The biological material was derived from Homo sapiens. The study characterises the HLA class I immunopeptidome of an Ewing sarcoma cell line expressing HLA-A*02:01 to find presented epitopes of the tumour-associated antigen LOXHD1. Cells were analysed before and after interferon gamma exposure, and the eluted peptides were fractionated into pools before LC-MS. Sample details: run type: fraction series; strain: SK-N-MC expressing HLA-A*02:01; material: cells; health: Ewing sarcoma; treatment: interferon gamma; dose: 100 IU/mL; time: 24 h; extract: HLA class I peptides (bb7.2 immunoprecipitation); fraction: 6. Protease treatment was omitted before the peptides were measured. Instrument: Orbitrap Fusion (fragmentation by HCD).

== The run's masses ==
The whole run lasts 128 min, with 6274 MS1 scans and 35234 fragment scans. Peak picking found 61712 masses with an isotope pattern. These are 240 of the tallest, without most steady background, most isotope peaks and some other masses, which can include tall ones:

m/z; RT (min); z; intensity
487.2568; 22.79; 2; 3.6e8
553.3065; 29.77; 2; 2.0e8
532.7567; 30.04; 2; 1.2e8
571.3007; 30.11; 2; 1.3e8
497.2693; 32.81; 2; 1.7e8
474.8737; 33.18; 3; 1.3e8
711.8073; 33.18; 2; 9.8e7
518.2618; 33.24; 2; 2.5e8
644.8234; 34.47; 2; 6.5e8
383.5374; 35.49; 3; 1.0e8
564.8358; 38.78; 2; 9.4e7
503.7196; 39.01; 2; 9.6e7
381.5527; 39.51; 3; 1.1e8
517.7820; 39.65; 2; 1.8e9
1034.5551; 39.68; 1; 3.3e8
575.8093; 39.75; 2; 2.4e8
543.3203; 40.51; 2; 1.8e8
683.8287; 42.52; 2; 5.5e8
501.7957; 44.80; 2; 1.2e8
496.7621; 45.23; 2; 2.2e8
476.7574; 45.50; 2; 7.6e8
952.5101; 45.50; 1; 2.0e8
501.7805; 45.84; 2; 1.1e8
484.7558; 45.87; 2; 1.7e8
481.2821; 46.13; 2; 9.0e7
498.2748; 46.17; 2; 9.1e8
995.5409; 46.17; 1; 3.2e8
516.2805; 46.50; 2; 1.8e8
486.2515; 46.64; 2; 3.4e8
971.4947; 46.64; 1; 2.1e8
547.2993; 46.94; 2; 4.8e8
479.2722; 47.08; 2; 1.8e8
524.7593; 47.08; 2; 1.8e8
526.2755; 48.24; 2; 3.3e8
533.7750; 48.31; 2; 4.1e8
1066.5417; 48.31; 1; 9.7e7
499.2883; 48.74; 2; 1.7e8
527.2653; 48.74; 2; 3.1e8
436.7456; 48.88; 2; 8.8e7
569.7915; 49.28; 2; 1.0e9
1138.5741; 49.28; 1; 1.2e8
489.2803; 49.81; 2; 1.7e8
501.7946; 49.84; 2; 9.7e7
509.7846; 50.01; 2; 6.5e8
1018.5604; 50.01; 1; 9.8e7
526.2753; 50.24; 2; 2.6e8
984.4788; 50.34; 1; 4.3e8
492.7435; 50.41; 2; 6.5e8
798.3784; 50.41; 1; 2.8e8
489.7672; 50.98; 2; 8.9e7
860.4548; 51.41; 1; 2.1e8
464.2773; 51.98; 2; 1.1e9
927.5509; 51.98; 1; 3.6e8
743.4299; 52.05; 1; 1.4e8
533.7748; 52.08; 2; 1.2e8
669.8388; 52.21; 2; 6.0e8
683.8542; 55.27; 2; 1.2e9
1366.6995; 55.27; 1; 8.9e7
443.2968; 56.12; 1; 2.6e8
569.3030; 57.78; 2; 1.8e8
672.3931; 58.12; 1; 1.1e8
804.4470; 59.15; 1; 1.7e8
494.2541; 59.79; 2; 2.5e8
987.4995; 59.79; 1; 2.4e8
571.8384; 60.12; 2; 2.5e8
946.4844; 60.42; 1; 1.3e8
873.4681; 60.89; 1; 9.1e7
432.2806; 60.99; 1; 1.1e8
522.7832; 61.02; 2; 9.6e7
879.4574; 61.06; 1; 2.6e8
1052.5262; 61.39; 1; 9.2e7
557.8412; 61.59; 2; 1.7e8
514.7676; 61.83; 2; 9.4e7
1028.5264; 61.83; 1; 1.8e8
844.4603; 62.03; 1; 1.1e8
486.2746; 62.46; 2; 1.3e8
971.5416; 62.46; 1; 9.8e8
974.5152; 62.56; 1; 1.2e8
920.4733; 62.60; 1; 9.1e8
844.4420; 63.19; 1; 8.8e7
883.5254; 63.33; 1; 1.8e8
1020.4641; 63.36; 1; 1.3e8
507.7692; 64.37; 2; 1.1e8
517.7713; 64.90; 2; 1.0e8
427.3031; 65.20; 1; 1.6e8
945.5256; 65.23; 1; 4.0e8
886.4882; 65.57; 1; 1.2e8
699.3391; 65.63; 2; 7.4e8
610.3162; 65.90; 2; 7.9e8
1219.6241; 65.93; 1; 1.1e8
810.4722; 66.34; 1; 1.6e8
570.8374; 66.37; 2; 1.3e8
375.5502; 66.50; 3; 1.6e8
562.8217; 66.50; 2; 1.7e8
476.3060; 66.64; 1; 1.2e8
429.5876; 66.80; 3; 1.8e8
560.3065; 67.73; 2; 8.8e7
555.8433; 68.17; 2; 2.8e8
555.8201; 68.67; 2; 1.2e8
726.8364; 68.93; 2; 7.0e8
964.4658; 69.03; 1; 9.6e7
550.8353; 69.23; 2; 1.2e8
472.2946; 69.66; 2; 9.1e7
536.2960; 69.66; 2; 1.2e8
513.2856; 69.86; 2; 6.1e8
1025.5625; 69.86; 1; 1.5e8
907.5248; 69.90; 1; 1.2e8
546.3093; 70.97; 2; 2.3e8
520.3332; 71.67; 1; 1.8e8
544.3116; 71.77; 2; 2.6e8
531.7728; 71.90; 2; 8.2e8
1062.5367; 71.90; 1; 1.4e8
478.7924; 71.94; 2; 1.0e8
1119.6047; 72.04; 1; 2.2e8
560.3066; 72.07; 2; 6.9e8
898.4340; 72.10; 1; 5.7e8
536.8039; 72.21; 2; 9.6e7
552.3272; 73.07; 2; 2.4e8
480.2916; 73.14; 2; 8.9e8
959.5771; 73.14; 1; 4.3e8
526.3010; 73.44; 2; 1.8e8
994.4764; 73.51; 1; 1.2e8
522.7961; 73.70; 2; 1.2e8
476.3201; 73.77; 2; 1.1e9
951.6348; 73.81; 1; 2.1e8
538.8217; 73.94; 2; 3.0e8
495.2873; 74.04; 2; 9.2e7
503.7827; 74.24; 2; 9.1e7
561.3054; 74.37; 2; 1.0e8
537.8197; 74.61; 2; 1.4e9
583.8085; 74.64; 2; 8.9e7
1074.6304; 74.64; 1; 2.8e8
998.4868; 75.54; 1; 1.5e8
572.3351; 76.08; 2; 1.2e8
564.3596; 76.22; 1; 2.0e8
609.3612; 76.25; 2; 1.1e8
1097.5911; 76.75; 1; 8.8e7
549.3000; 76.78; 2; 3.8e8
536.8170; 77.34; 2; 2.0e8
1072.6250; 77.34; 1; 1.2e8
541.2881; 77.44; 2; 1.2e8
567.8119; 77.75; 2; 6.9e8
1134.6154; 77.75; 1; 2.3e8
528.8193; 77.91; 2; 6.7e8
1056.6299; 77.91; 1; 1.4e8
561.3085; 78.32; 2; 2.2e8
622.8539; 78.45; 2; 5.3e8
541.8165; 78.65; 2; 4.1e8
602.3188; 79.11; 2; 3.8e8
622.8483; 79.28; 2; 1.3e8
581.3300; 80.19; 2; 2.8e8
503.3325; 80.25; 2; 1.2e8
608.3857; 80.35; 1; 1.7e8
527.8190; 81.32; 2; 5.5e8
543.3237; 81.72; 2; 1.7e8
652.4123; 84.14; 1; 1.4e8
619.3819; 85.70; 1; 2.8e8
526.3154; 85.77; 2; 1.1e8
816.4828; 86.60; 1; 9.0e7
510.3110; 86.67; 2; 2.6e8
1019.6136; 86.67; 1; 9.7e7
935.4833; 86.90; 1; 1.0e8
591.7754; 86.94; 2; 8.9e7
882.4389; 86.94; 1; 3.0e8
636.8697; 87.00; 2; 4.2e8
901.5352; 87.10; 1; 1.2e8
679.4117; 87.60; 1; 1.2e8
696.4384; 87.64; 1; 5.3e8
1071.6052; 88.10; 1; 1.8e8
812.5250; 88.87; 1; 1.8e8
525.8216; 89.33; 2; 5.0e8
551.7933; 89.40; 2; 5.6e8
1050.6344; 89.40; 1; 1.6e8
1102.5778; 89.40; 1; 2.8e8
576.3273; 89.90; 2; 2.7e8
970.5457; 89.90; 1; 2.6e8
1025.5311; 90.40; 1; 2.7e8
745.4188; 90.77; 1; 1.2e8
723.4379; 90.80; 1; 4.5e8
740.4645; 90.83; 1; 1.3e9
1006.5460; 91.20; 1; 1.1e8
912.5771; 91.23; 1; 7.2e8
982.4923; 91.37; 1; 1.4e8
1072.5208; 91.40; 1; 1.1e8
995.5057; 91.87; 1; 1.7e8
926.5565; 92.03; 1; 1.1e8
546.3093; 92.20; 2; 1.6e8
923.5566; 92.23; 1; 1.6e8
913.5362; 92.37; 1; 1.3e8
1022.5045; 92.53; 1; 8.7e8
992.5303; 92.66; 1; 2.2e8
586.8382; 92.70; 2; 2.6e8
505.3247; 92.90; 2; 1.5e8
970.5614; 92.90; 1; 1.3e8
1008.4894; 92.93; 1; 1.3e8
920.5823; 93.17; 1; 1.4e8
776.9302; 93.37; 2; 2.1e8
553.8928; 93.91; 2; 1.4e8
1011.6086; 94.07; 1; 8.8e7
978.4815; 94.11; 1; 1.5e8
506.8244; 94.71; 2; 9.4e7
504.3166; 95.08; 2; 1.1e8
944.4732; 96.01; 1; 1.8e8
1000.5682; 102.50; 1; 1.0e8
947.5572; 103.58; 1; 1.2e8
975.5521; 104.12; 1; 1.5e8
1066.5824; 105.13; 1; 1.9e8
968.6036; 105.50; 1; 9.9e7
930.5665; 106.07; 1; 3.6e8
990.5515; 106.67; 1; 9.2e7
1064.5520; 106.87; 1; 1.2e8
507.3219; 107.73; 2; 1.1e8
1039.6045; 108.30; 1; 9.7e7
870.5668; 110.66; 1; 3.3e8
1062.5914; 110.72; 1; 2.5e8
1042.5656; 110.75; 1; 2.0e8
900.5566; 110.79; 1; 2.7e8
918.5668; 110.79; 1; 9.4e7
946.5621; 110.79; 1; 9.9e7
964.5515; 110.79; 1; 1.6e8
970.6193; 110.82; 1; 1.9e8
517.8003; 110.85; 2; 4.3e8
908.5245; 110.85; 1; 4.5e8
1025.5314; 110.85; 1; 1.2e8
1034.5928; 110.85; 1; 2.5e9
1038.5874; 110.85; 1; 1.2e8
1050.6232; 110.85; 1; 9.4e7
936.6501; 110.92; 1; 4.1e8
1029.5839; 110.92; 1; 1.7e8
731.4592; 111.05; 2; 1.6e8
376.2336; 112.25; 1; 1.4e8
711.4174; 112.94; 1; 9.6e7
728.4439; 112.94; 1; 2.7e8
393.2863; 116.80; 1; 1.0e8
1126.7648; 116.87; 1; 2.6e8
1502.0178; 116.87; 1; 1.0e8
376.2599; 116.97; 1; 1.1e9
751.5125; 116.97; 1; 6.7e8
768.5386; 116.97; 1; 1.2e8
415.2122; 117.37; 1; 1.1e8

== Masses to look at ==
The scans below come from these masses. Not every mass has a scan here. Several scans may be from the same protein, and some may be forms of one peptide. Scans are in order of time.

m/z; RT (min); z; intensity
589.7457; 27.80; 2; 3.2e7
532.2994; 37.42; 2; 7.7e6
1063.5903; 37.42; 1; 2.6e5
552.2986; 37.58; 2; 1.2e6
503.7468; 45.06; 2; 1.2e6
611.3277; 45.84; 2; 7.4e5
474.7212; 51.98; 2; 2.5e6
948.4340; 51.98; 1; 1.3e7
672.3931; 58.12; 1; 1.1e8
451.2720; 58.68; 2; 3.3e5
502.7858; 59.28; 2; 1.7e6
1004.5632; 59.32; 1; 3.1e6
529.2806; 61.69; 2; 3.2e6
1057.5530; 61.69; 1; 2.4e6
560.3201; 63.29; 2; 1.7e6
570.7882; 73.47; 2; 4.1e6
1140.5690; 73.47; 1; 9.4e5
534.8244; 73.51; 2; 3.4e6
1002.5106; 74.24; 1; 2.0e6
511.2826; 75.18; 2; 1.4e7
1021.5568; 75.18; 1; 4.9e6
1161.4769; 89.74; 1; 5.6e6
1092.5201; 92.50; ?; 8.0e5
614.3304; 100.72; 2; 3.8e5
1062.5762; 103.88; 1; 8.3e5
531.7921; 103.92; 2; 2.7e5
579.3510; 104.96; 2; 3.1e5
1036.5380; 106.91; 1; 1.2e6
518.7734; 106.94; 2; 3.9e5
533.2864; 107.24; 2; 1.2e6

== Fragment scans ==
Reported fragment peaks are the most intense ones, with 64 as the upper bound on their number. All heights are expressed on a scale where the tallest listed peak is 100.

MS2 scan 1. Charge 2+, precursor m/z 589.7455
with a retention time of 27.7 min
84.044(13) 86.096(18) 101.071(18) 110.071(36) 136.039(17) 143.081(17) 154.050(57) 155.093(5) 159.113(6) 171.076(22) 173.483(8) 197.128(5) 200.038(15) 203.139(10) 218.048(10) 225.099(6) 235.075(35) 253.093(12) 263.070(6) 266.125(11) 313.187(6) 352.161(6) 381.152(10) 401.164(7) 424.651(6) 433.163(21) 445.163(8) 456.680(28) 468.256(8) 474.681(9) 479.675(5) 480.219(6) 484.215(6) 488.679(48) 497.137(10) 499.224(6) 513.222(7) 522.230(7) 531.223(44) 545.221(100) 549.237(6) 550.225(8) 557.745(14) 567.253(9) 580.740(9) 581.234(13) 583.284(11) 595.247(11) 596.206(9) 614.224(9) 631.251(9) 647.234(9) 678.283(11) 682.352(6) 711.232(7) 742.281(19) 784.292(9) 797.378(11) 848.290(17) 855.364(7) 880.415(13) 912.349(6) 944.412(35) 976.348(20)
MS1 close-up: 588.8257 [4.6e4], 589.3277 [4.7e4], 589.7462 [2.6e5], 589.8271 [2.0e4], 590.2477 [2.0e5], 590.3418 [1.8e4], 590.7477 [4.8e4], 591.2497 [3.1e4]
Ions assigned: no assignments
Putative peptide: no peptide assigned

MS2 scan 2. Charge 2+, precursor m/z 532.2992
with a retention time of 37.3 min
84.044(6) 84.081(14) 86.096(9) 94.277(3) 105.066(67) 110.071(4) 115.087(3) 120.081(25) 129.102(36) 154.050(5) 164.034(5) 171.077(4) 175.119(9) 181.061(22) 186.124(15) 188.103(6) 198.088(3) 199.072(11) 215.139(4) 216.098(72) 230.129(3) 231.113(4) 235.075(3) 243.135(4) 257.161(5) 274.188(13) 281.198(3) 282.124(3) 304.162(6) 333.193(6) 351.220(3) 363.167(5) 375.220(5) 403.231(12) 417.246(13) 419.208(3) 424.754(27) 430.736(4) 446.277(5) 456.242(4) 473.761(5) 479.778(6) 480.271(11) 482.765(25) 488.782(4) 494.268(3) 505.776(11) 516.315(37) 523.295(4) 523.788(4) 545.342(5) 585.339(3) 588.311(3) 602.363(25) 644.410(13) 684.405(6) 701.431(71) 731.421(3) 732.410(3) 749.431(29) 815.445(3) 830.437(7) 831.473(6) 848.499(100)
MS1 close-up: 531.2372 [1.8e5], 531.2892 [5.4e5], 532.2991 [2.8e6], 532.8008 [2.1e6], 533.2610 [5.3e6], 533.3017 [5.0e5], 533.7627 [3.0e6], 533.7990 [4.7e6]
Ions assigned: {"y_2 +RV": 274.188, "y_3 +E": 403.231, "y_4 +L": 516.315, "y_5 +K": 644.410, "y_6 +G": 701.431, "y_6^2+": 351.220, "y_7 +F": 848.499, "y_7^2+": 424.754, "y_8^2+ +Q": 488.782, "b_2 +SQ": 216.098, "b_3 +F": 363.167, "b_8^2+": 473.761, "y_2-17": 257.161, "y_6-17": 684.405, "y_7-17": 831.473, "y_8-18^2+": 479.778, "y_8-17^2+": 480.271, "b_2-18": 198.088, "b_2-17": 199.072, "a_2": 188.103, "p-18^2+": 523.295, "p-17^2+": 523.788, "GK internal": 186.124, "LE-28 internal": 215.139, "LE internal": 243.135, "FGK internal": 333.193, "FGKL internal": 446.277, "imm E-18": 84.044, "imm K-17": 84.081, "imm L/I": 86.096, "imm F": 120.081}
Putative peptide: SQFGKLERV (99%)
Source protein: Heterogeneous nuclear ribonucleoprotein Q (SYNCRIP, O60506)

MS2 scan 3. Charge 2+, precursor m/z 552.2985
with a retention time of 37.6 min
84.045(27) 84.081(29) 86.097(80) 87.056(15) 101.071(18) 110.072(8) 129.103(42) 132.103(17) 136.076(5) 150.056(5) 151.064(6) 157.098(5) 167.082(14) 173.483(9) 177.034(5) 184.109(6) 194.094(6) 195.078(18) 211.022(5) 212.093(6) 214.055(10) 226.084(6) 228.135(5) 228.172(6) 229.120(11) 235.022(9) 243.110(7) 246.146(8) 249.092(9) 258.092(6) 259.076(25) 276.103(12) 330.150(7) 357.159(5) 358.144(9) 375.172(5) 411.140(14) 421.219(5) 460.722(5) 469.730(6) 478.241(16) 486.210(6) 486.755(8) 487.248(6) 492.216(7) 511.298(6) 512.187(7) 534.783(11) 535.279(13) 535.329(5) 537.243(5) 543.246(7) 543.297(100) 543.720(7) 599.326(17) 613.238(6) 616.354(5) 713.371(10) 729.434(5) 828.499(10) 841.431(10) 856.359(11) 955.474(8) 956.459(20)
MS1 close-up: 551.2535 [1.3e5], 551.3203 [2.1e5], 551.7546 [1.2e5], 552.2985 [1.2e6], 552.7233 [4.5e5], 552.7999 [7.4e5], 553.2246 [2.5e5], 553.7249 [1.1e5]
Ions assigned: {"y_1 +L": 132.103, "y_2 +N": 246.146, "y_6": 729.434, "y_7 +V": 828.499, "b_2 +QM[Oxidation]": 276.103, "b_3 +V": 375.172, "b_5 +KI": 616.354, "b_8^2+ +NQN": 486.755, "y_2-18": 228.135, "y_2-17": 229.120, "b_2-18": 258.092, "b_2-17": 259.076, "b_3-18": 357.159, "b_3-17": 358.144, "b_5-17": 599.326, "b_6-17": 713.371, "b_7-17": 841.431, "b_7-17^2+": 421.219, "b_8-17": 955.474, "b_8-17^2+": 478.241, "a_1": 101.071, "p-18^2+": 543.297, "VK internal": 228.172, "NQ internal": 243.110, "imm Q-17": 84.045, "imm K-17": 84.081, "imm L/I": 86.097, "imm N": 87.056}
Putative peptide: QM[Oxidation]VKINQNL (99%)
Source protein: Ubiquitin conjugation factor E4 A (UBE4A, Q14139)

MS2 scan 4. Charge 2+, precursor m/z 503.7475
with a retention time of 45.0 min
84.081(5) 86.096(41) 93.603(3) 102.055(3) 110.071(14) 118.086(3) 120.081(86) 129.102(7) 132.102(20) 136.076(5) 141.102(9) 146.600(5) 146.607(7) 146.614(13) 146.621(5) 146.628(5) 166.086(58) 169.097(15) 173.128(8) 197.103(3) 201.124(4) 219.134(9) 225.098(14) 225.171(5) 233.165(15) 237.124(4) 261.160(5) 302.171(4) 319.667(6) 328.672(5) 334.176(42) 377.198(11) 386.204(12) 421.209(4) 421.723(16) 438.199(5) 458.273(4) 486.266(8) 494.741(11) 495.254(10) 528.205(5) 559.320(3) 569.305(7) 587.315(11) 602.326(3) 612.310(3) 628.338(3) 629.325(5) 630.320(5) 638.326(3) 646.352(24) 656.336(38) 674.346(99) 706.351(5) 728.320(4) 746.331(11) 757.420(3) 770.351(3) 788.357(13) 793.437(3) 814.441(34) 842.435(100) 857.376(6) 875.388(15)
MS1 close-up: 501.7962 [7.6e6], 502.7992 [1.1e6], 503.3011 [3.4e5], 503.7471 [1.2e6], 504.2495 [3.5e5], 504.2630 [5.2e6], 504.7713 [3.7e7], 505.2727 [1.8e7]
Ions assigned: {"y_1 +L": 132.102, "y_2 +S": 219.134, "y_7": 746.331, "b_2 +FL": 261.160, "b_7": 788.357, "b_8 +S": 875.388, "b_8^2+": 438.199, "y_2-18": 201.124, "y_7-18": 728.320, "y_8-18^2+": 421.209, "b_7-18": 770.351, "b_8-18": 857.376, "a_2": 233.165, "p-18^2+": 494.741, "imm L/I": 86.096, "imm H": 110.071, "imm F": 120.081}
Putative peptide: FLSHSTDSL (60%); else anything else (40%)
Source protein: A-kinase anchor protein 13 (AKAP13, Q12802), if the peptide is right

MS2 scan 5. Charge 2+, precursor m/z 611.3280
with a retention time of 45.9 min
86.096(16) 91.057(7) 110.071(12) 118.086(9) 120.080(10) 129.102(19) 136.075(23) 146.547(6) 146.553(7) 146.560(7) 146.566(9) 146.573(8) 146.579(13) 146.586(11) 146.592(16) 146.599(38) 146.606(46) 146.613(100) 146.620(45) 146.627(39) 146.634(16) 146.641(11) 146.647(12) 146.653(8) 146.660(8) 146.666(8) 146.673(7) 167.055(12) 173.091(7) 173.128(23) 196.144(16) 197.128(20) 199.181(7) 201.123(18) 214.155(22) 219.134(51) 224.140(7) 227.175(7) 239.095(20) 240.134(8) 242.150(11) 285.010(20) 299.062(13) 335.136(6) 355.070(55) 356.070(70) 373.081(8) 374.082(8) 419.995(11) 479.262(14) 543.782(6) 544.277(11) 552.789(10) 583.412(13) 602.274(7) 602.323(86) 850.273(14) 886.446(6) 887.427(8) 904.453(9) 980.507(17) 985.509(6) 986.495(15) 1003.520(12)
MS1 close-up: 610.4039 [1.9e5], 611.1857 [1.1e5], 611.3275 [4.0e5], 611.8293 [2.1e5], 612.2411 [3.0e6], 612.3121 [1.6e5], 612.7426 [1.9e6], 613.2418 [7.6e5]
Ions assigned: {"y_1 +V": 118.086, "y_2 +T": 219.134, "y_9": 980.507, "b_2 +QL": 242.150, "b_8": 904.453, "b_9 +V": 1003.520, "b_10^2+ +T": 552.789, "y_2-18": 201.123, "b_2-18": 224.140, "b_8-18": 886.446, "b_8-17": 887.427, "b_9-18": 985.509, "b_9-17": 986.495, "b_10-18^2+": 543.782, "b_10-17^2+": 544.277, "a_2": 214.155, "p-18^2+": 602.323, "NGY internal": 335.136, "imm L/I": 86.096, "imm Y": 136.075}
Putative peptide: QLAEKNGYVTV (90%)
Source protein: Vacuolar-sorting protein SNF8 (SNF8, Q96H20)

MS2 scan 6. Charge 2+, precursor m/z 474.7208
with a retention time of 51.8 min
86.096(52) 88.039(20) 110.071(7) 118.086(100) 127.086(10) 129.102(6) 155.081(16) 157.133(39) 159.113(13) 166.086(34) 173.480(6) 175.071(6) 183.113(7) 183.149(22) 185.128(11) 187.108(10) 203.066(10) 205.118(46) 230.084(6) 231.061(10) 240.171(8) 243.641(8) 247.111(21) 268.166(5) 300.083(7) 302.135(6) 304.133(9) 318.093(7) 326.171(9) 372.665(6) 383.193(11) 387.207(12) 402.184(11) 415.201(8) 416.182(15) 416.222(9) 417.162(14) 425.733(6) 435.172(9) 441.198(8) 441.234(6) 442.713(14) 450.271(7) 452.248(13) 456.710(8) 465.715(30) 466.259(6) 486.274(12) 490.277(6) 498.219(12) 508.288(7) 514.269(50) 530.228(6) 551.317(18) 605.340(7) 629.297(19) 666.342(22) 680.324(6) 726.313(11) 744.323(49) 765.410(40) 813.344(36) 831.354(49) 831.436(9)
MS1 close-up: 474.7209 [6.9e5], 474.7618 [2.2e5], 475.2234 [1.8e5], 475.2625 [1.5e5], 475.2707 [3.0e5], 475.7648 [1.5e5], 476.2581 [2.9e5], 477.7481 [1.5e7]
Ions assigned: {"y_1 +V": 118.086, "y_2 +S": 205.118, "y_4 +DD": 435.172, "b_2 +VM[Oxidation]": 247.111, "b_3 +G": 304.133, "b_5 +PI": 514.269, "b_6 +D": 629.297, "b_7 +D": 744.323, "b_8 +S": 831.354, "y_2-18": 187.108, "y_3-18": 302.135, "y_4-18": 417.162, "b_2-64": 183.113, "b_5-64": 450.271, "b_7-64": 680.324, "b_7-18": 726.313, "b_8-18": 813.344, "a_5": 486.274, "p-18^2+": 465.715, "GP-28 internal": 127.086, "GP internal": 155.081, "DS-28 internal": 175.071, "DS internal": 203.066, "DD internal": 231.061, "GPI internal": 268.166, "DDS-18 internal": 300.083, "DDS internal": 318.093, "PID internal": 326.171, "GPID internal": 383.193, "M[Oxidation]GPI internal": 415.201, "PIDD internal": 441.198, "imm L/I": 86.096, "imm D": 88.039}
Putative peptide: VM[Oxidation]GPIDDSV (99%)
Source protein: ATP-dependent Clp protease proteolytic subunit, mitochondrial (CLPP, Q16740)

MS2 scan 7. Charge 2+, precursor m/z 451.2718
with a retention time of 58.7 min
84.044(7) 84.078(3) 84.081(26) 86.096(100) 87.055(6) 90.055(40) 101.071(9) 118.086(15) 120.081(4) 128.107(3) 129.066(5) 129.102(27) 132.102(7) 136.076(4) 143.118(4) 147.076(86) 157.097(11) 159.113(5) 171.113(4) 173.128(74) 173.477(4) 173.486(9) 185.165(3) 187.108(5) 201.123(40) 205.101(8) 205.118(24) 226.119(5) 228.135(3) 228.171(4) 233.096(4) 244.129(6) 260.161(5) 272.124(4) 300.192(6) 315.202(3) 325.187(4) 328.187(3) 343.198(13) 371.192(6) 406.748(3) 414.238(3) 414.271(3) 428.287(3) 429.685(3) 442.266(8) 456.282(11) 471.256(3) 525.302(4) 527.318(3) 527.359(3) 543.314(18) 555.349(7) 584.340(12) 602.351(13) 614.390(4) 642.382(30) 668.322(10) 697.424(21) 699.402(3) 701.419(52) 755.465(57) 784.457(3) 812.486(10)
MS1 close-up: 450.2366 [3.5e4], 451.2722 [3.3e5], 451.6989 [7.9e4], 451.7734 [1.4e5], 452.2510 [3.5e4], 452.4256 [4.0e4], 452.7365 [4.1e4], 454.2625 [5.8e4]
Ions assigned: {"y_1 +A": 90.055, "y_2 +G": 147.076, "y_3 +I": 260.161, "y_6 +KDV": 602.351, "y_7 +V": 701.419, "b_2 +SL": 201.123, "b_3 +V": 300.192, "b_4 +K": 428.287, "b_5 +D": 543.314, "b_6 +V": 642.382, "b_7 +I": 755.465, "b_8 +G": 812.486, "b_8^2+": 406.748, "y_2-18": 129.066, "y_6-18": 584.340, "b_5-18": 525.302, "a_2": 173.128, "a_6": 614.390, "p-18^2+": 442.266, "IG-28 internal": 143.118, "IG internal": 171.113, "VK internal": 228.171, "KD internal": 244.129, "DVI internal": 328.187, "VKD internal": 343.198, "LVKD internal": 456.282, "imm K-17": 84.081, "imm L/I": 86.096}
Putative peptide: SLVKDVIGA (99%)
Source protein: A-kinase anchor protein 13 (AKAP13, Q12802)

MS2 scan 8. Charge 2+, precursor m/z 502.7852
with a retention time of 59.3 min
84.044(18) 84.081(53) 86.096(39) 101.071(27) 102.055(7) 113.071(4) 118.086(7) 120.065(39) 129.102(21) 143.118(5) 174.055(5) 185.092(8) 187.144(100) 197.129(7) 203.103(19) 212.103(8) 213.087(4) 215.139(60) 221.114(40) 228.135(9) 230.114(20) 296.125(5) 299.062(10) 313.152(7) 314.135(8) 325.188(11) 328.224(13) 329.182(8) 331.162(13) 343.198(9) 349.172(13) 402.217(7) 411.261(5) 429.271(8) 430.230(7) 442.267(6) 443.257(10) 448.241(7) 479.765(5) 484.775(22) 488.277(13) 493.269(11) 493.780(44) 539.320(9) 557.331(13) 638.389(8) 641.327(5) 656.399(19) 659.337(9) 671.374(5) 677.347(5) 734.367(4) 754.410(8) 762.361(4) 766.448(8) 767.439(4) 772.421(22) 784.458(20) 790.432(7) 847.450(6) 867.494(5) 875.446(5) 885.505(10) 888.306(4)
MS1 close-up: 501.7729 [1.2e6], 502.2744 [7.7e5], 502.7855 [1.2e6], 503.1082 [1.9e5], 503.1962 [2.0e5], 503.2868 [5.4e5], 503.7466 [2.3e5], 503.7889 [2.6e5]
Ions assigned: {"y_1 +T": 120.065, "y_2 +T": 221.114, "y_3 +Q": 349.172, "y_4 +V": 448.241, "y_6 +TQ": 677.347, "y_7 +L": 790.432, "b_2 +TL": 215.139, "b_3 +L": 328.224, "b_4 +T": 429.271, "b_5 +Q": 557.331, "b_6 +V": 656.399, "b_7 +Q": 784.458, "b_8 +T": 885.505, "y_1-18": 102.055, "y_2-18": 203.103, "y_3-18": 331.162, "y_4-18": 430.230, "y_6-18": 659.337, "y_7-18": 772.421, "b_2-18": 197.129, "b_4-18": 411.261, "b_5-18": 539.320, "b_6-18": 638.389, "b_7-18": 766.448, "b_8-18": 867.494, "a_2": 187.144, "p-18^2+": 493.780, "TQ-18 internal": 212.103, "QV internal": 228.135, "TQ internal": 230.114, "LTQ-18 internal": 325.188, "TQV internal": 329.182, "LTQ internal": 343.198, "LTQV internal": 442.267, "imm Q-17": 84.044, "imm L/I": 86.096, "imm Q": 101.071}
Putative peptide: TLLTQVQTT (99%)
Source protein: Dynactin subunit 2 (DCTN2, Q13561)

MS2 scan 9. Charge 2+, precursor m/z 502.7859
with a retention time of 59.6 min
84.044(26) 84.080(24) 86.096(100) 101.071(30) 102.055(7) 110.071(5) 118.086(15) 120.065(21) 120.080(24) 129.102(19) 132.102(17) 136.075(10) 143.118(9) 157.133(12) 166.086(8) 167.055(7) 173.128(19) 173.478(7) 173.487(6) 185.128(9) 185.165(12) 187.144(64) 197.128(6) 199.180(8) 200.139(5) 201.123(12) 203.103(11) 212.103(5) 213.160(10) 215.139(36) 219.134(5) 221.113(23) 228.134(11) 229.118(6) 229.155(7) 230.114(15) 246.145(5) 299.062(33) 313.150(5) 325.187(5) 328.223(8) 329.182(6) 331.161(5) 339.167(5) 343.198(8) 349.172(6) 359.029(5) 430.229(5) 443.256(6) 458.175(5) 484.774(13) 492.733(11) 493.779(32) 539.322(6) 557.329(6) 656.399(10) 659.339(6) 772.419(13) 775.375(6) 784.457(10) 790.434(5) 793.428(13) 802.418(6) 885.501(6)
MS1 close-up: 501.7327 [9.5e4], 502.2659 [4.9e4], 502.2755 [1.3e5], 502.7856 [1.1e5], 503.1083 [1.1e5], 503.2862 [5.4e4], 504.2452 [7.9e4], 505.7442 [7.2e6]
Same precursor as scan 8 and at about the same time. The peaks in common include that scan's b_5, b_6, b_7, b_8, y_1, y_2, y_3 and y_7.
Ions assigned: {"y_1 +T": 120.065, "y_2 +T": 221.113, "y_3 +Q": 349.172, "y_7": 790.434, "b_2 +TL": 215.139, "b_3 +L": 328.223, "b_5 +TQ": 557.329, "b_6 +V": 656.399, "b_7 +Q": 784.457, "b_8 +T": 885.501, "y_1-18": 102.055, "y_2-18": 203.103, "y_3-18": 331.161, "y_4-18": 430.229, "y_6-18": 659.339, "y_7-18": 772.419, "b_2-18": 197.128, "b_5-18": 539.322, "a_2": 187.144, "p-18^2+": 493.779, "QV-28 internal": 200.139, "TQ-18 internal": 212.103, "QV internal": 228.134, "TQ internal": 230.114, "LTQ-18 internal": 325.187, "TQV internal": 329.182, "LTQ internal": 343.198, "imm Q-17": 84.044, "imm L/I": 86.096, "imm Q": 101.071}
Putative peptide: TLLTQVQTT (99%)
Source protein: Dynactin subunit 2 (DCTN2, Q13561)

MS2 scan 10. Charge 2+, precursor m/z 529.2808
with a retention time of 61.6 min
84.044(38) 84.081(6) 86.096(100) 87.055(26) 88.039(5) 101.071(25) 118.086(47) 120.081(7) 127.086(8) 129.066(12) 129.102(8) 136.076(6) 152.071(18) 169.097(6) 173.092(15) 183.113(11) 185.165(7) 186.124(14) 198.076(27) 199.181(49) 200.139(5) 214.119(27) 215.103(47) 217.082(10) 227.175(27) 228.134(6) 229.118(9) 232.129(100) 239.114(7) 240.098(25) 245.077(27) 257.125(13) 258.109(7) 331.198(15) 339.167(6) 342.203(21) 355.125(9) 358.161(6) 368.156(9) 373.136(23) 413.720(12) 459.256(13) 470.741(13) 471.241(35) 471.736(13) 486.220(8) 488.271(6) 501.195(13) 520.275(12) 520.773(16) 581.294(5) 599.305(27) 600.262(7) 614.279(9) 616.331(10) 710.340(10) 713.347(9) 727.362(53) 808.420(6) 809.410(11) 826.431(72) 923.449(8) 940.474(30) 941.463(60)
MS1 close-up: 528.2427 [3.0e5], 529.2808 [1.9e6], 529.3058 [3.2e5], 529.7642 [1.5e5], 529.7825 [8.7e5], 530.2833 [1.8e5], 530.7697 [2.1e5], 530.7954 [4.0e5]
Ions assigned: {"y_1 +V": 118.086, "y_2 +N": 232.129, "y_3 +V": 331.198, "y_4 +Q": 459.256, "b_2 +LL": 227.175, "b_3 +D": 342.203, "b_4 +E": 471.241, "b_5 +Q": 599.305, "b_6 +Q": 727.362, "b_7 +V": 826.431, "b_8 +N": 940.474, "y_2-18": 214.119, "y_2-17": 215.103, "b_5-18": 581.294, "b_6-17": 710.340, "b_7-18": 808.420, "b_7-17": 809.410, "b_8-17": 923.449, "a_2": 199.181, "p-18^2+": 520.275, "QV-28 internal": 200.139, "DE-28 internal": 217.082, "QV internal": 228.134, "LD internal": 229.118, "EQ-18 internal": 240.098, "DE internal": 245.077, "QQ internal": 257.125, "EQ internal": 258.109, "DEQ-18 internal": 355.125, "LDE internal": 358.161, "DEQ internal": 373.136, "LDEQ internal": 486.220, "DEQQ internal": 501.195, "imm E-18": 84.044, "imm L/I": 86.096, "imm N": 87.055, "imm D": 88.039, "imm Q": 101.071, "p-18^2+ M+1": 520.773}
Putative peptide: LLDEQQVNV (99%)
Source protein: DNA-binding protein inhibitor ID-1 (ID1, P41134)

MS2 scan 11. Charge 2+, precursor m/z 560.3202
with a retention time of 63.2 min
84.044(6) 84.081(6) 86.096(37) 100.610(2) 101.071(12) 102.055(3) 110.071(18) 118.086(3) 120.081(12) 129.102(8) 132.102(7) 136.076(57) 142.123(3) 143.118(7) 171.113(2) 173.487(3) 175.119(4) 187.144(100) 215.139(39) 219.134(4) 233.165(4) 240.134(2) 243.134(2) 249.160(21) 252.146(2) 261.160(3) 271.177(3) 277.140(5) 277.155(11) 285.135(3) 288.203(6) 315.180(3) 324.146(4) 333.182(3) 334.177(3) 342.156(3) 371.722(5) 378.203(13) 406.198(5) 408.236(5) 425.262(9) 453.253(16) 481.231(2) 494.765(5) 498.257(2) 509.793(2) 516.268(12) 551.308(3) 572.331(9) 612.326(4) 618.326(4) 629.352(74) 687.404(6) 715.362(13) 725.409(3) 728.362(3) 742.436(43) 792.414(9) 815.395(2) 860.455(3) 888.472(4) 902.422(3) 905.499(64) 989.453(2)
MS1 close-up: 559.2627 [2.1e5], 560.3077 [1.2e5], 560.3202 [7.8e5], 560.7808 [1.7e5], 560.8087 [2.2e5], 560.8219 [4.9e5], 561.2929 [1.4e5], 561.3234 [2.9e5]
Ions assigned: {"y_1 +L": 132.102, "y_2 +R": 288.203, "y_3 +H": 425.262, "y_4 +F": 572.331, "y_5 +G": 629.352, "y_5^2+": 315.180, "y_6 +L": 742.436, "y_6^2+": 371.722, "y_7 +Y": 905.499, "y_7^2+": 453.253, "y_8^2+ +L": 509.793, "b_2 +TL": 215.139, "b_3 +Y": 378.203, "y_2-17": 271.177, "y_3-17": 408.236, "y_5-17": 612.326, "y_6-17": 725.409, "y_7-17": 888.472, "a_2": 187.144, "LG-28 internal": 143.118, "LG internal": 171.113, "LY-28 internal": 249.160, "LY internal": 277.155, "FH internal": 285.135, "YLG internal": 334.177, "GFH internal": 342.156, "GFHR internal": 498.257, "imm L/I": 86.096, "imm H": 110.071, "imm F": 120.081, "imm Y": 136.076}
Putative peptide: TLYLGFHRL (99%)
Source protein: Ubiquitin conjugation factor E4 A (UBE4A, Q14139)

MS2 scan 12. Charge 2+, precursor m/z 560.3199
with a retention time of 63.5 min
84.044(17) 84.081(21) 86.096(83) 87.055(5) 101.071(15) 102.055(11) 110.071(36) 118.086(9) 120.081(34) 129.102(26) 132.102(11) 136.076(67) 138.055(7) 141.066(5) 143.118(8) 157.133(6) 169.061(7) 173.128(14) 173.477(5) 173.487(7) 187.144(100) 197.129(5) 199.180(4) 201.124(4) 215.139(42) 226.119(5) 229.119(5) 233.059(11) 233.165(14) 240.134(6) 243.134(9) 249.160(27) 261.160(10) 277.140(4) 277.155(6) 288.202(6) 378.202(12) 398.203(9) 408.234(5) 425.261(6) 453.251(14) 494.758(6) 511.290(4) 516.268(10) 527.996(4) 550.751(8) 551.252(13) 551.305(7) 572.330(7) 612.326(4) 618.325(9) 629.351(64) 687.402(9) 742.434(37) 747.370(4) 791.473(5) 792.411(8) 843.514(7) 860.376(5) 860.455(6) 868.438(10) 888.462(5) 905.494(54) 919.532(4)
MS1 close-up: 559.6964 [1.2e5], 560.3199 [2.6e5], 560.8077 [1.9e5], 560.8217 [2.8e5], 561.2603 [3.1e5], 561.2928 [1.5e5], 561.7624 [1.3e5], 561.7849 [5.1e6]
The same precursor as scan 11 and at about the same time. The peaks in common include scan 11's y_1, y_2, y_3, y_4, y_5, y_6, y_7 and y_7^2+.
Ions assigned: {"y_1 +L": 132.102, "y_2 +R": 288.202, "y_3 +H": 425.261, "y_4 +F": 572.330, "y_5 +G": 629.351, "y_6 +L": 742.434, "y_7 +Y": 905.494, "y_7^2+": 453.251, "b_2 +TL": 215.139, "b_3 +Y": 378.202, "y_3-17": 408.234, "y_5-17": 612.326, "y_7-17": 888.462, "b_2-18": 197.129, "a_2": 187.144, "LY-28 internal": 249.160, "LY internal": 277.155, "imm L/I": 86.096, "imm H": 110.071, "imm F": 120.081, "imm Y": 136.076}
Putative peptide: TLYLGFHRL (99%)
Source protein: Ubiquitin conjugation factor E4 A (UBE4A, Q14139)

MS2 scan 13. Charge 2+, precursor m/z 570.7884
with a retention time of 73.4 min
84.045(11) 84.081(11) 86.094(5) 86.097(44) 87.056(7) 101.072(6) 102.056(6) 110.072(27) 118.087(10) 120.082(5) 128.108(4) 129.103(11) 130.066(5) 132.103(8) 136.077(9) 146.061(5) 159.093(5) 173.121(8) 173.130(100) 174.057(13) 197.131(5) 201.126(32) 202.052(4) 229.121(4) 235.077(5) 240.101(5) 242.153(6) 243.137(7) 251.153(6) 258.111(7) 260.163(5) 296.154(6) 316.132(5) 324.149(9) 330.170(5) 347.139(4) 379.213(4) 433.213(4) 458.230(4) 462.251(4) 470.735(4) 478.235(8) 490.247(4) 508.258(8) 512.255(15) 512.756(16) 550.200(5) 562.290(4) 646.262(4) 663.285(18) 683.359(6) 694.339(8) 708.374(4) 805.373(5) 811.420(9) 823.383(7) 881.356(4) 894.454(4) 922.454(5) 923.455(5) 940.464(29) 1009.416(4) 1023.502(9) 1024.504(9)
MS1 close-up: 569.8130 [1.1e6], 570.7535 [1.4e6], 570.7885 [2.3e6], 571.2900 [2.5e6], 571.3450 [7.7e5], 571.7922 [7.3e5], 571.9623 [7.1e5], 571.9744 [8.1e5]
Ions assigned: {"y_1 +V": 118.087, "y_3 +WE": 433.213, "y_5 +IH": 683.359, "y_6 +Q": 811.420, "y_7 +E": 940.464, "y_7^2+": 470.735, "b_2 +SL": 201.126, "b_3 +E": 330.170, "b_4 +Q": 458.230, "b_6 +IH": 708.374, "b_7 +W": 894.454, "b_8 +E": 1023.502, "b_8^2+": 512.255, "y_2-18": 229.121, "y_7-18": 922.454, "a_2": 173.130, "EQ-18 internal": 240.101, "QI internal": 242.153, "LE internal": 243.137, "IH internal": 251.153, "EQ internal": 258.111, "HW-28 internal": 296.154, "WE internal": 316.132, "HW internal": 324.149, "QIH internal": 379.213, "EQIH internal": 508.258, "imm E-18": 84.045, "imm L/I": 86.097, "imm Q": 101.072, "imm E": 102.056, "imm H": 110.072, "imm W": 159.093, "b_8^2+ M+1": 512.756, "y_7-18 M+1": 923.455, "b_8 M+1": 1024.504}
Putative peptide: SLEQIHWEV (99%)
Source protein: F-box/LRR-repeat protein 3 (FBXL3, Q9UKT7)

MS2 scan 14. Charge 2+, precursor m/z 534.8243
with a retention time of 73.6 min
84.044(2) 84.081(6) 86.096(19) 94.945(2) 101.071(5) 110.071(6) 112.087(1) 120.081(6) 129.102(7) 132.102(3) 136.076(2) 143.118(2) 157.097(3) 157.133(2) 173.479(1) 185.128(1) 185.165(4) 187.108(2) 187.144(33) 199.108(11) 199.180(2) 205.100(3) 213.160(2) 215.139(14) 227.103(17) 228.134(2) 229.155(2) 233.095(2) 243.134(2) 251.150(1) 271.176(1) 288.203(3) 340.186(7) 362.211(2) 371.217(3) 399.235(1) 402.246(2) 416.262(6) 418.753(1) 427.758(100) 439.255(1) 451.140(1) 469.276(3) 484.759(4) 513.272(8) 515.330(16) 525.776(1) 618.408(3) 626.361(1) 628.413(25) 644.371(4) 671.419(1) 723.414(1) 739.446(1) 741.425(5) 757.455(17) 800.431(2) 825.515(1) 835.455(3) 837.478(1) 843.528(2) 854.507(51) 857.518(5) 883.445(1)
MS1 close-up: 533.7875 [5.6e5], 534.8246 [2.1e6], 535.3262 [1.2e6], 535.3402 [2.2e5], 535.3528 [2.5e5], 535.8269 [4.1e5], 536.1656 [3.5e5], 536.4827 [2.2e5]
Ions assigned: {"y_1 +L": 132.102, "y_2 +R": 288.203, "y_3 +Q": 416.262, "y_4 +V": 515.330, "y_5 +L": 628.413, "y_6 +E": 757.455, "y_7 +P": 854.507, "y_7^2+": 427.758, "b_2 +TL": 215.139, "b_8^2+": 469.276, "y_2-17": 271.176, "y_3-17": 399.235, "y_6-18": 739.446, "y_7-17": 837.478, "y_7-18^2+": 418.753, "a_2": 187.144, "LV-28 internal": 185.165, "PE-28 internal": 199.108, "LV internal": 213.160, "PE internal": 227.103, "VQ internal": 228.134, "EL internal": 243.134, "LPE internal": 340.186, "PELV internal": 439.255, "PELVQR internal": 723.414, "imm E-18": 84.044, "imm L/I": 86.096, "imm Q": 101.071, "imm R-17": 112.087}
Putative peptide: TLPELVQRL (99%)
Source protein: Dynactin subunit 2 (DCTN2, Q13561)

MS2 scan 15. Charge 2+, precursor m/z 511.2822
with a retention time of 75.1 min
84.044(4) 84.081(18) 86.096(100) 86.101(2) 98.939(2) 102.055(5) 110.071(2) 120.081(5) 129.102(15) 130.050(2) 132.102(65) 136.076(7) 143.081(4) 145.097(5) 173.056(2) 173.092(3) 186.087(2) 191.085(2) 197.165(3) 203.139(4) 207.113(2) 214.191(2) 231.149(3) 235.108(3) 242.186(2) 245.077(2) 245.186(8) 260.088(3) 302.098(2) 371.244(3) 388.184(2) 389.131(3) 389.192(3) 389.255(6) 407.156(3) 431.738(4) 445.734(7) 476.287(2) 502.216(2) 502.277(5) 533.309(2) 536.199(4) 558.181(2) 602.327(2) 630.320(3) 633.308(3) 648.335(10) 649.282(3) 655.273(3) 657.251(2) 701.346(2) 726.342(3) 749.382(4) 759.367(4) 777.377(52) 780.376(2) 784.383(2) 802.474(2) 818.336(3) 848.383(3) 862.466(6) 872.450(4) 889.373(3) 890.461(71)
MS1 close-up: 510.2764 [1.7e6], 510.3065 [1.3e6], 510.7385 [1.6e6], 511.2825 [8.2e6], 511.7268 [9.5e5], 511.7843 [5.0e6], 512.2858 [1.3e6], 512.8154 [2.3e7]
Ions assigned: {"y_1 +L": 132.102, "y_2 +L": 245.186, "y_6": 633.308, "y_7 +F": 780.376, "b_2 +KL": 242.186, "b_3 +F": 389.255, "b_4 +S": 476.287, "b_5 +G": 533.309, "b_6 +D": 648.335, "b_7 +E": 777.377, "b_7^2+": 389.192, "b_8 +L": 890.461, "b_8^2+": 445.734, "b_3-18": 371.244, "b_6-18": 630.320, "b_7-18": 759.367, "b_8-18": 872.450, "a_2": 214.191, "a_7": 749.382, "a_8": 862.466, "p-18^2+": 502.277, "GD internal": 173.056, "FS-28 internal": 207.113, "FS internal": 235.108, "DE internal": 245.077, "SGD internal": 260.088, "GDE internal": 302.098, "SGDE internal": 389.131, "FSGD internal": 407.156, "imm E-18": 84.044, "imm K-17": 84.081, "imm L/I": 86.096, "imm E": 102.055, "imm F": 120.081}
Putative peptide: KLFSGDELL (99%)
Source protein: Multiple PDZ domain protein (MPDZ, O75970)

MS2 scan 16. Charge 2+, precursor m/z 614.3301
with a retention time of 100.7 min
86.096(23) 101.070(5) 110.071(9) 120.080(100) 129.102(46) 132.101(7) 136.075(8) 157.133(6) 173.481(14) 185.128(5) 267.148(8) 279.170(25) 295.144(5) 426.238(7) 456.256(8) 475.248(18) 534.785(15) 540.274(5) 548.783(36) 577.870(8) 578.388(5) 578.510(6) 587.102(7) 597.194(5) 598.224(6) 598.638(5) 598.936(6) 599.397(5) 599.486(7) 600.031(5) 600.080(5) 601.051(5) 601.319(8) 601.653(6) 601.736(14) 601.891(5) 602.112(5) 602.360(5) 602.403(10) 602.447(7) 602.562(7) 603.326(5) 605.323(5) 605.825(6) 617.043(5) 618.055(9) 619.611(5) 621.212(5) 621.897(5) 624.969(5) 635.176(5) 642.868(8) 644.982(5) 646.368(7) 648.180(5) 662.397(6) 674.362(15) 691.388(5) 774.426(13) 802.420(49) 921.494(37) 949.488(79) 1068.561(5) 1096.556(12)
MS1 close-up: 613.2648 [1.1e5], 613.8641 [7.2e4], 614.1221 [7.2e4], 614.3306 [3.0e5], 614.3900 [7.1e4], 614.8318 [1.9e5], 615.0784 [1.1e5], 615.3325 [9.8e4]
Ions assigned: {"y_1 +L": 132.101, "y_2 +F": 279.170, "y_3 +F": 426.238, "b_2 +AL": 185.128, "b_4 +DR": 456.256, "b_5 +F": 603.326, "b_6 +A": 674.362, "b_7 +Q": 802.420, "b_8 +F": 949.488, "b_8^2+": 475.248, "b_9 +F": 1096.556, "b_9^2+": 548.783, "b_9-17^2+": 540.274, "a_2": 157.133, "a_6": 646.368, "a_7": 774.426, "a_8": 921.494, "a_9": 1068.561, "p-18^2+": 605.323, "FF-28 internal": 267.148, "FF internal": 295.144, "imm L/I": 86.096, "imm Q": 101.070, "imm F": 120.080, "p-18^2+ M+1": 605.825}
Putative peptide: ALDRFAQFFL (99%)
Source protein: Insulin-degrading enzyme (IDE, P14735)

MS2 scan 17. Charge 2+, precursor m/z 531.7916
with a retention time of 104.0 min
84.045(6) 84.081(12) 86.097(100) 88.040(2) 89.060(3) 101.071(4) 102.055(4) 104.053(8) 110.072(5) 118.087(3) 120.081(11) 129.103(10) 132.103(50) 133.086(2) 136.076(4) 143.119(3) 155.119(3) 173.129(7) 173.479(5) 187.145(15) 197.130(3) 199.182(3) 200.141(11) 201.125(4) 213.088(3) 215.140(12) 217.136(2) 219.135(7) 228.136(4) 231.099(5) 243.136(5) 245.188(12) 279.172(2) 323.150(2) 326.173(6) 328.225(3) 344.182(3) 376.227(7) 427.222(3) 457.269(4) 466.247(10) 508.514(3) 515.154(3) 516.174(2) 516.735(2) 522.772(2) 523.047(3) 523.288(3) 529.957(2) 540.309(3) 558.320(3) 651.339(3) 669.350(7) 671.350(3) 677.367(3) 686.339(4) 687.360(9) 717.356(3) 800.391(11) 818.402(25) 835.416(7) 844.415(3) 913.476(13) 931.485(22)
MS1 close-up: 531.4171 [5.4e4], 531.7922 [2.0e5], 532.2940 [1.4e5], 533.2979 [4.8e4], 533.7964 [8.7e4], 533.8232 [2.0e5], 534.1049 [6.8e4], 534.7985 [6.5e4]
Ions assigned: {"y_1 +L": 132.103, "y_2 +L": 245.188, "y_3 +M": 376.227, "b_2 +TL": 215.140, "b_3 +L": 328.225, "b_4 +E": 457.269, "b_5 +T": 558.320, "b_6 +E": 687.360, "b_7 +M": 818.402, "b_8 +L": 931.485, "y_6-18": 717.356, "b_2-18": 197.130, "b_5-18": 540.309, "b_6-18": 669.350, "b_7-18": 800.391, "b_8-18": 913.476, "a_2": 187.145, "ET-18 internal": 213.088, "ET internal": 231.099, "LE internal": 243.136, "LET-18 internal": 326.173, "LET internal": 344.182, "imm E-18": 84.045, "imm L/I": 86.097, "imm E": 102.055, "imm M": 104.053}
Putative peptide: TLLETEMLL (99%)
Source protein: Centrosomal protein of 44 kDa (CEP44, Q9C0F1)

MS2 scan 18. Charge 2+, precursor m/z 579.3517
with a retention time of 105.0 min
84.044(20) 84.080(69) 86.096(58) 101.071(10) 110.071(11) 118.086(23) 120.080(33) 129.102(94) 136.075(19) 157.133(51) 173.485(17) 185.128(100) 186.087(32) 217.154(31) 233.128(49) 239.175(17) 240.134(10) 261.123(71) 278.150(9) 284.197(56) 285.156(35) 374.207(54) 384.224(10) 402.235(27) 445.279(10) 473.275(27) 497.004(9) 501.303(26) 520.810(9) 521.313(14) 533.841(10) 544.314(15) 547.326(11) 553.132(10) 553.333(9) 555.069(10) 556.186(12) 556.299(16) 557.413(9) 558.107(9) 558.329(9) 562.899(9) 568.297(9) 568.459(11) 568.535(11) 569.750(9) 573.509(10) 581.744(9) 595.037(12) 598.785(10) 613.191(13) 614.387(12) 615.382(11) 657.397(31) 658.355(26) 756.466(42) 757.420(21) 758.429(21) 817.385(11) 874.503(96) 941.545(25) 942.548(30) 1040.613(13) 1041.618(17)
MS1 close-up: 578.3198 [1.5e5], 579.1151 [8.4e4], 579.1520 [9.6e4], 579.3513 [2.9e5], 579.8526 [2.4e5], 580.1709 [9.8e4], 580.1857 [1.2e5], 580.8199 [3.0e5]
Ions assigned: {"y_1 +V": 118.086, "y_2 +V": 217.154, "y_4 +GQ": 402.235, "y_5 +V": 501.303, "y_6 +L": 614.387, "y_8 +PY": 874.503, "b_2 +AL": 185.128, "b_3 +V": 284.197, "b_5 +PY": 544.314, "b_6 +L": 657.397, "b_7 +V": 756.466, "b_9 +GQ": 941.545, "b_10 +V": 1040.613, "y_4-18": 384.224, "a_2": 157.133, "VGQ internal": 285.156, "PYL internal": 374.207, "LVPY internal": 473.275, "PYLVGQ internal": 658.355, "imm Q-17": 84.044, "imm L/I": 86.096, "imm Q": 101.071, "imm Y": 136.075, "b_9 M+1": 942.548}
Putative peptide: ALVPYLVGQVV (99%)
Source protein: Uroporphyrinogen decarboxylase (UROD, P06132)

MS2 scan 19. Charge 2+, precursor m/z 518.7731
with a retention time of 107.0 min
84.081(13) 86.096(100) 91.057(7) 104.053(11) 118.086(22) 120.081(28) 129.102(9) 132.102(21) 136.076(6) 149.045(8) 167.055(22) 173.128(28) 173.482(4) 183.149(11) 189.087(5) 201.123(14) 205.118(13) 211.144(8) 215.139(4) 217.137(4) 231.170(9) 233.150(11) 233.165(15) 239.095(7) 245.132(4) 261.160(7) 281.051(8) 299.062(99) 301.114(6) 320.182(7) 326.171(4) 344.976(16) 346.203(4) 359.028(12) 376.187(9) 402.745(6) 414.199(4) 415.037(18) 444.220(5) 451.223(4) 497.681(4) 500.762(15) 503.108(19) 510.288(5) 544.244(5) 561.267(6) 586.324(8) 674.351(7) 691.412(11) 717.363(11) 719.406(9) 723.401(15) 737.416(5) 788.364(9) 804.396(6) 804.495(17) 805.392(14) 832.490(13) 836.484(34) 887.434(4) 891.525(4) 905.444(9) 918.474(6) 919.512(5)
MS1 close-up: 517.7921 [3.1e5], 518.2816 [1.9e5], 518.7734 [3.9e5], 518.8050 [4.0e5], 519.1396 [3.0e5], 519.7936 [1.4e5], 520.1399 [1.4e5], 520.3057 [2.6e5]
Ions assigned: {"y_1 +L": 132.102, "y_2 +T": 233.150, "y_3 +S": 320.182, "y_4 +M": 451.223, "b_2 +FL": 261.160, "b_3 +D": 376.187, "b_5 +PI": 586.324, "b_6 +M": 717.363, "b_7 +S": 804.396, "b_8 +T": 905.444, "y_2-18": 215.139, "b_8-18": 887.434, "a_2": 233.165, "LDP internal": 326.171, "imm L/I": 86.096, "imm M": 104.053, "imm F": 120.081}
Putative peptide: FLDPIMSTL (99%)
Source protein: Ubiquitin conjugation factor E4 A (UBE4A, Q14139)

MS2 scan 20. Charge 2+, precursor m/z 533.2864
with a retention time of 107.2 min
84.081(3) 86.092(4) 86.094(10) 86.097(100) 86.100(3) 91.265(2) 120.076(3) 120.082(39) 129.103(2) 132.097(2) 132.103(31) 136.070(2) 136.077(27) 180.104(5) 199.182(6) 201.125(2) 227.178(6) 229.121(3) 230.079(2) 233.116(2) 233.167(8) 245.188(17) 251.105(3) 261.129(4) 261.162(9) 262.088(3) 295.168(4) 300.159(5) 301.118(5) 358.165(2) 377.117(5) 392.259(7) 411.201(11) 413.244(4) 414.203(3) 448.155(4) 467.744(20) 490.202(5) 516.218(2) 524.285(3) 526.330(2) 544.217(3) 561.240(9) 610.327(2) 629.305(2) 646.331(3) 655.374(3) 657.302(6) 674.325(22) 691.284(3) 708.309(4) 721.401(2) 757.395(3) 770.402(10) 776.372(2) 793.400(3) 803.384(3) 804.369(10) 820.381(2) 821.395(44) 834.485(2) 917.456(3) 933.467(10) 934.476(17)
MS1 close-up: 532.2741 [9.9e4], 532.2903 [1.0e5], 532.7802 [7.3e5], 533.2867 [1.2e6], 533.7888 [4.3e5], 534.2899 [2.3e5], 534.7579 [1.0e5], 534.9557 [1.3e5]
Ions assigned: {"y_1 +L": 132.103, "y_2 +L": 245.188, "y_3 +F": 392.259, "b_2 +LM[Oxidation]": 261.129, "b_4 +ND": 490.202, "b_5 +A": 561.240, "b_6 +I": 674.325, "b_7 +F": 821.395, "b_8 +L": 934.476, "b_5-17": 544.217, "b_6-64": 610.327, "b_6-17": 657.302, "b_7-64": 757.395, "b_7-18": 803.384, "b_7-17": 804.369, "b_8-17": 917.456, "a_6": 646.331, "a_7": 793.400, "p-18^2+": 524.285, "ND internal": 230.079, "IF-28 internal": 233.167, "IF internal": 261.162, "M[Oxidation]N internal": 262.088, "DAI internal": 300.159, "NDA internal": 301.118, "M[Oxidation]ND internal": 377.117, "NDAI internal": 414.203, "M[Oxidation]NDA internal": 448.155, "imm L/I": 86.097, "imm F": 120.082}
Putative peptide: LM[Oxidation]NDAIFLL (99%)
Source protein: Ubiquitin conjugation factor E4 A (UBE4A, Q14139)
Probably mixed in: ILADLEDYL [z=2] - b_2 227.178, y_2 295.168, b_4 413.244, b_5 526.330, b_6 655.374, b_7 770.402, b_8 933.467

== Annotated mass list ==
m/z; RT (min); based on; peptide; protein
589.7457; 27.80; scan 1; unlabelled; -
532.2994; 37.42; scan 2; SQFGKLERV; SYNCRIP
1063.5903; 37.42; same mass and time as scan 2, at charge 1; SQFGKLERV; SYNCRIP
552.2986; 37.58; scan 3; QM[Oxidation]VKINQNL; UBE4A
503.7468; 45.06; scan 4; FLSHSTDSL (uncertain); AKAP13, if the peptide is right
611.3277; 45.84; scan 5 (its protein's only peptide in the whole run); QLAEKNGYVTV; SNF8 (rests on one peptide)
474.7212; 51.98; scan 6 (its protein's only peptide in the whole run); VM[Oxidation]GPIDDSV; CLPP (rests on one peptide)
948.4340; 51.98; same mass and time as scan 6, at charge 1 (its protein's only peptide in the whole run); VM[Oxidation]GPIDDSV; CLPP (rests on one peptide)
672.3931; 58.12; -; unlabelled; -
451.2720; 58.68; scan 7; SLVKDVIGA; AKAP13
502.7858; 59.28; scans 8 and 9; TLLTQVQTT; DCTN2
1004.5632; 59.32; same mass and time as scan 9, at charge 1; TLLTQVQTT; DCTN2
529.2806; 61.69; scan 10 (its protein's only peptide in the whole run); LLDEQQVNV; ID1 (rests on one peptide)
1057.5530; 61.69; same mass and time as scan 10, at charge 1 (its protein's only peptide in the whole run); LLDEQQVNV; ID1 (rests on one peptide)
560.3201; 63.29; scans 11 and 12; TLYLGFHRL; UBE4A
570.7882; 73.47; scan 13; SLEQIHWEV; FBXL3
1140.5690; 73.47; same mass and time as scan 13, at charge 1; SLEQIHWEV; FBXL3
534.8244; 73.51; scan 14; TLPELVQRL; DCTN2
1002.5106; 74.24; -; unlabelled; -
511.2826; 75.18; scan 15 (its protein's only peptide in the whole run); KLFSGDELL; MPDZ (rests on one peptide)
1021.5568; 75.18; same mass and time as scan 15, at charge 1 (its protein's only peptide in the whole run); KLFSGDELL; MPDZ (rests on one peptide)
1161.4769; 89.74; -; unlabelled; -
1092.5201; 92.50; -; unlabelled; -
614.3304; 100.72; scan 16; ALDRFAQFFL; IDE
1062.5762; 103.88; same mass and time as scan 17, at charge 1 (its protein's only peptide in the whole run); TLLETEMLL; CEP44 (rests on one peptide)
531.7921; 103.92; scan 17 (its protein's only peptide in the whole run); TLLETEMLL; CEP44 (rests on one peptide)
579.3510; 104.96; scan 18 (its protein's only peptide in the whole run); ALVPYLVGQVV; UROD (rests on one peptide)
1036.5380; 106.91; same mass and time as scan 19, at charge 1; FLDPIMSTL; UBE4A
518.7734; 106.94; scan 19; FLDPIMSTL; UBE4A
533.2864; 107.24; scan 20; LM[Oxidation]NDAIFLL; UBE4A

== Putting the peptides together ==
- Scans 3, 11, 12, 19 and 20: 4 peptides of Ubiquitin conjugation factor E4 A (UBE4A, Q14139). These scans cover residues 517-525, 528-536, 791-799 and 992-1000 of its 1066 residues.
- Scans 8, 9 and 14: 2 peptides of Dynactin subunit 2 (DCTN2, Q13561). These scans cover residues 325-333 and 369-377 of its 401 residues.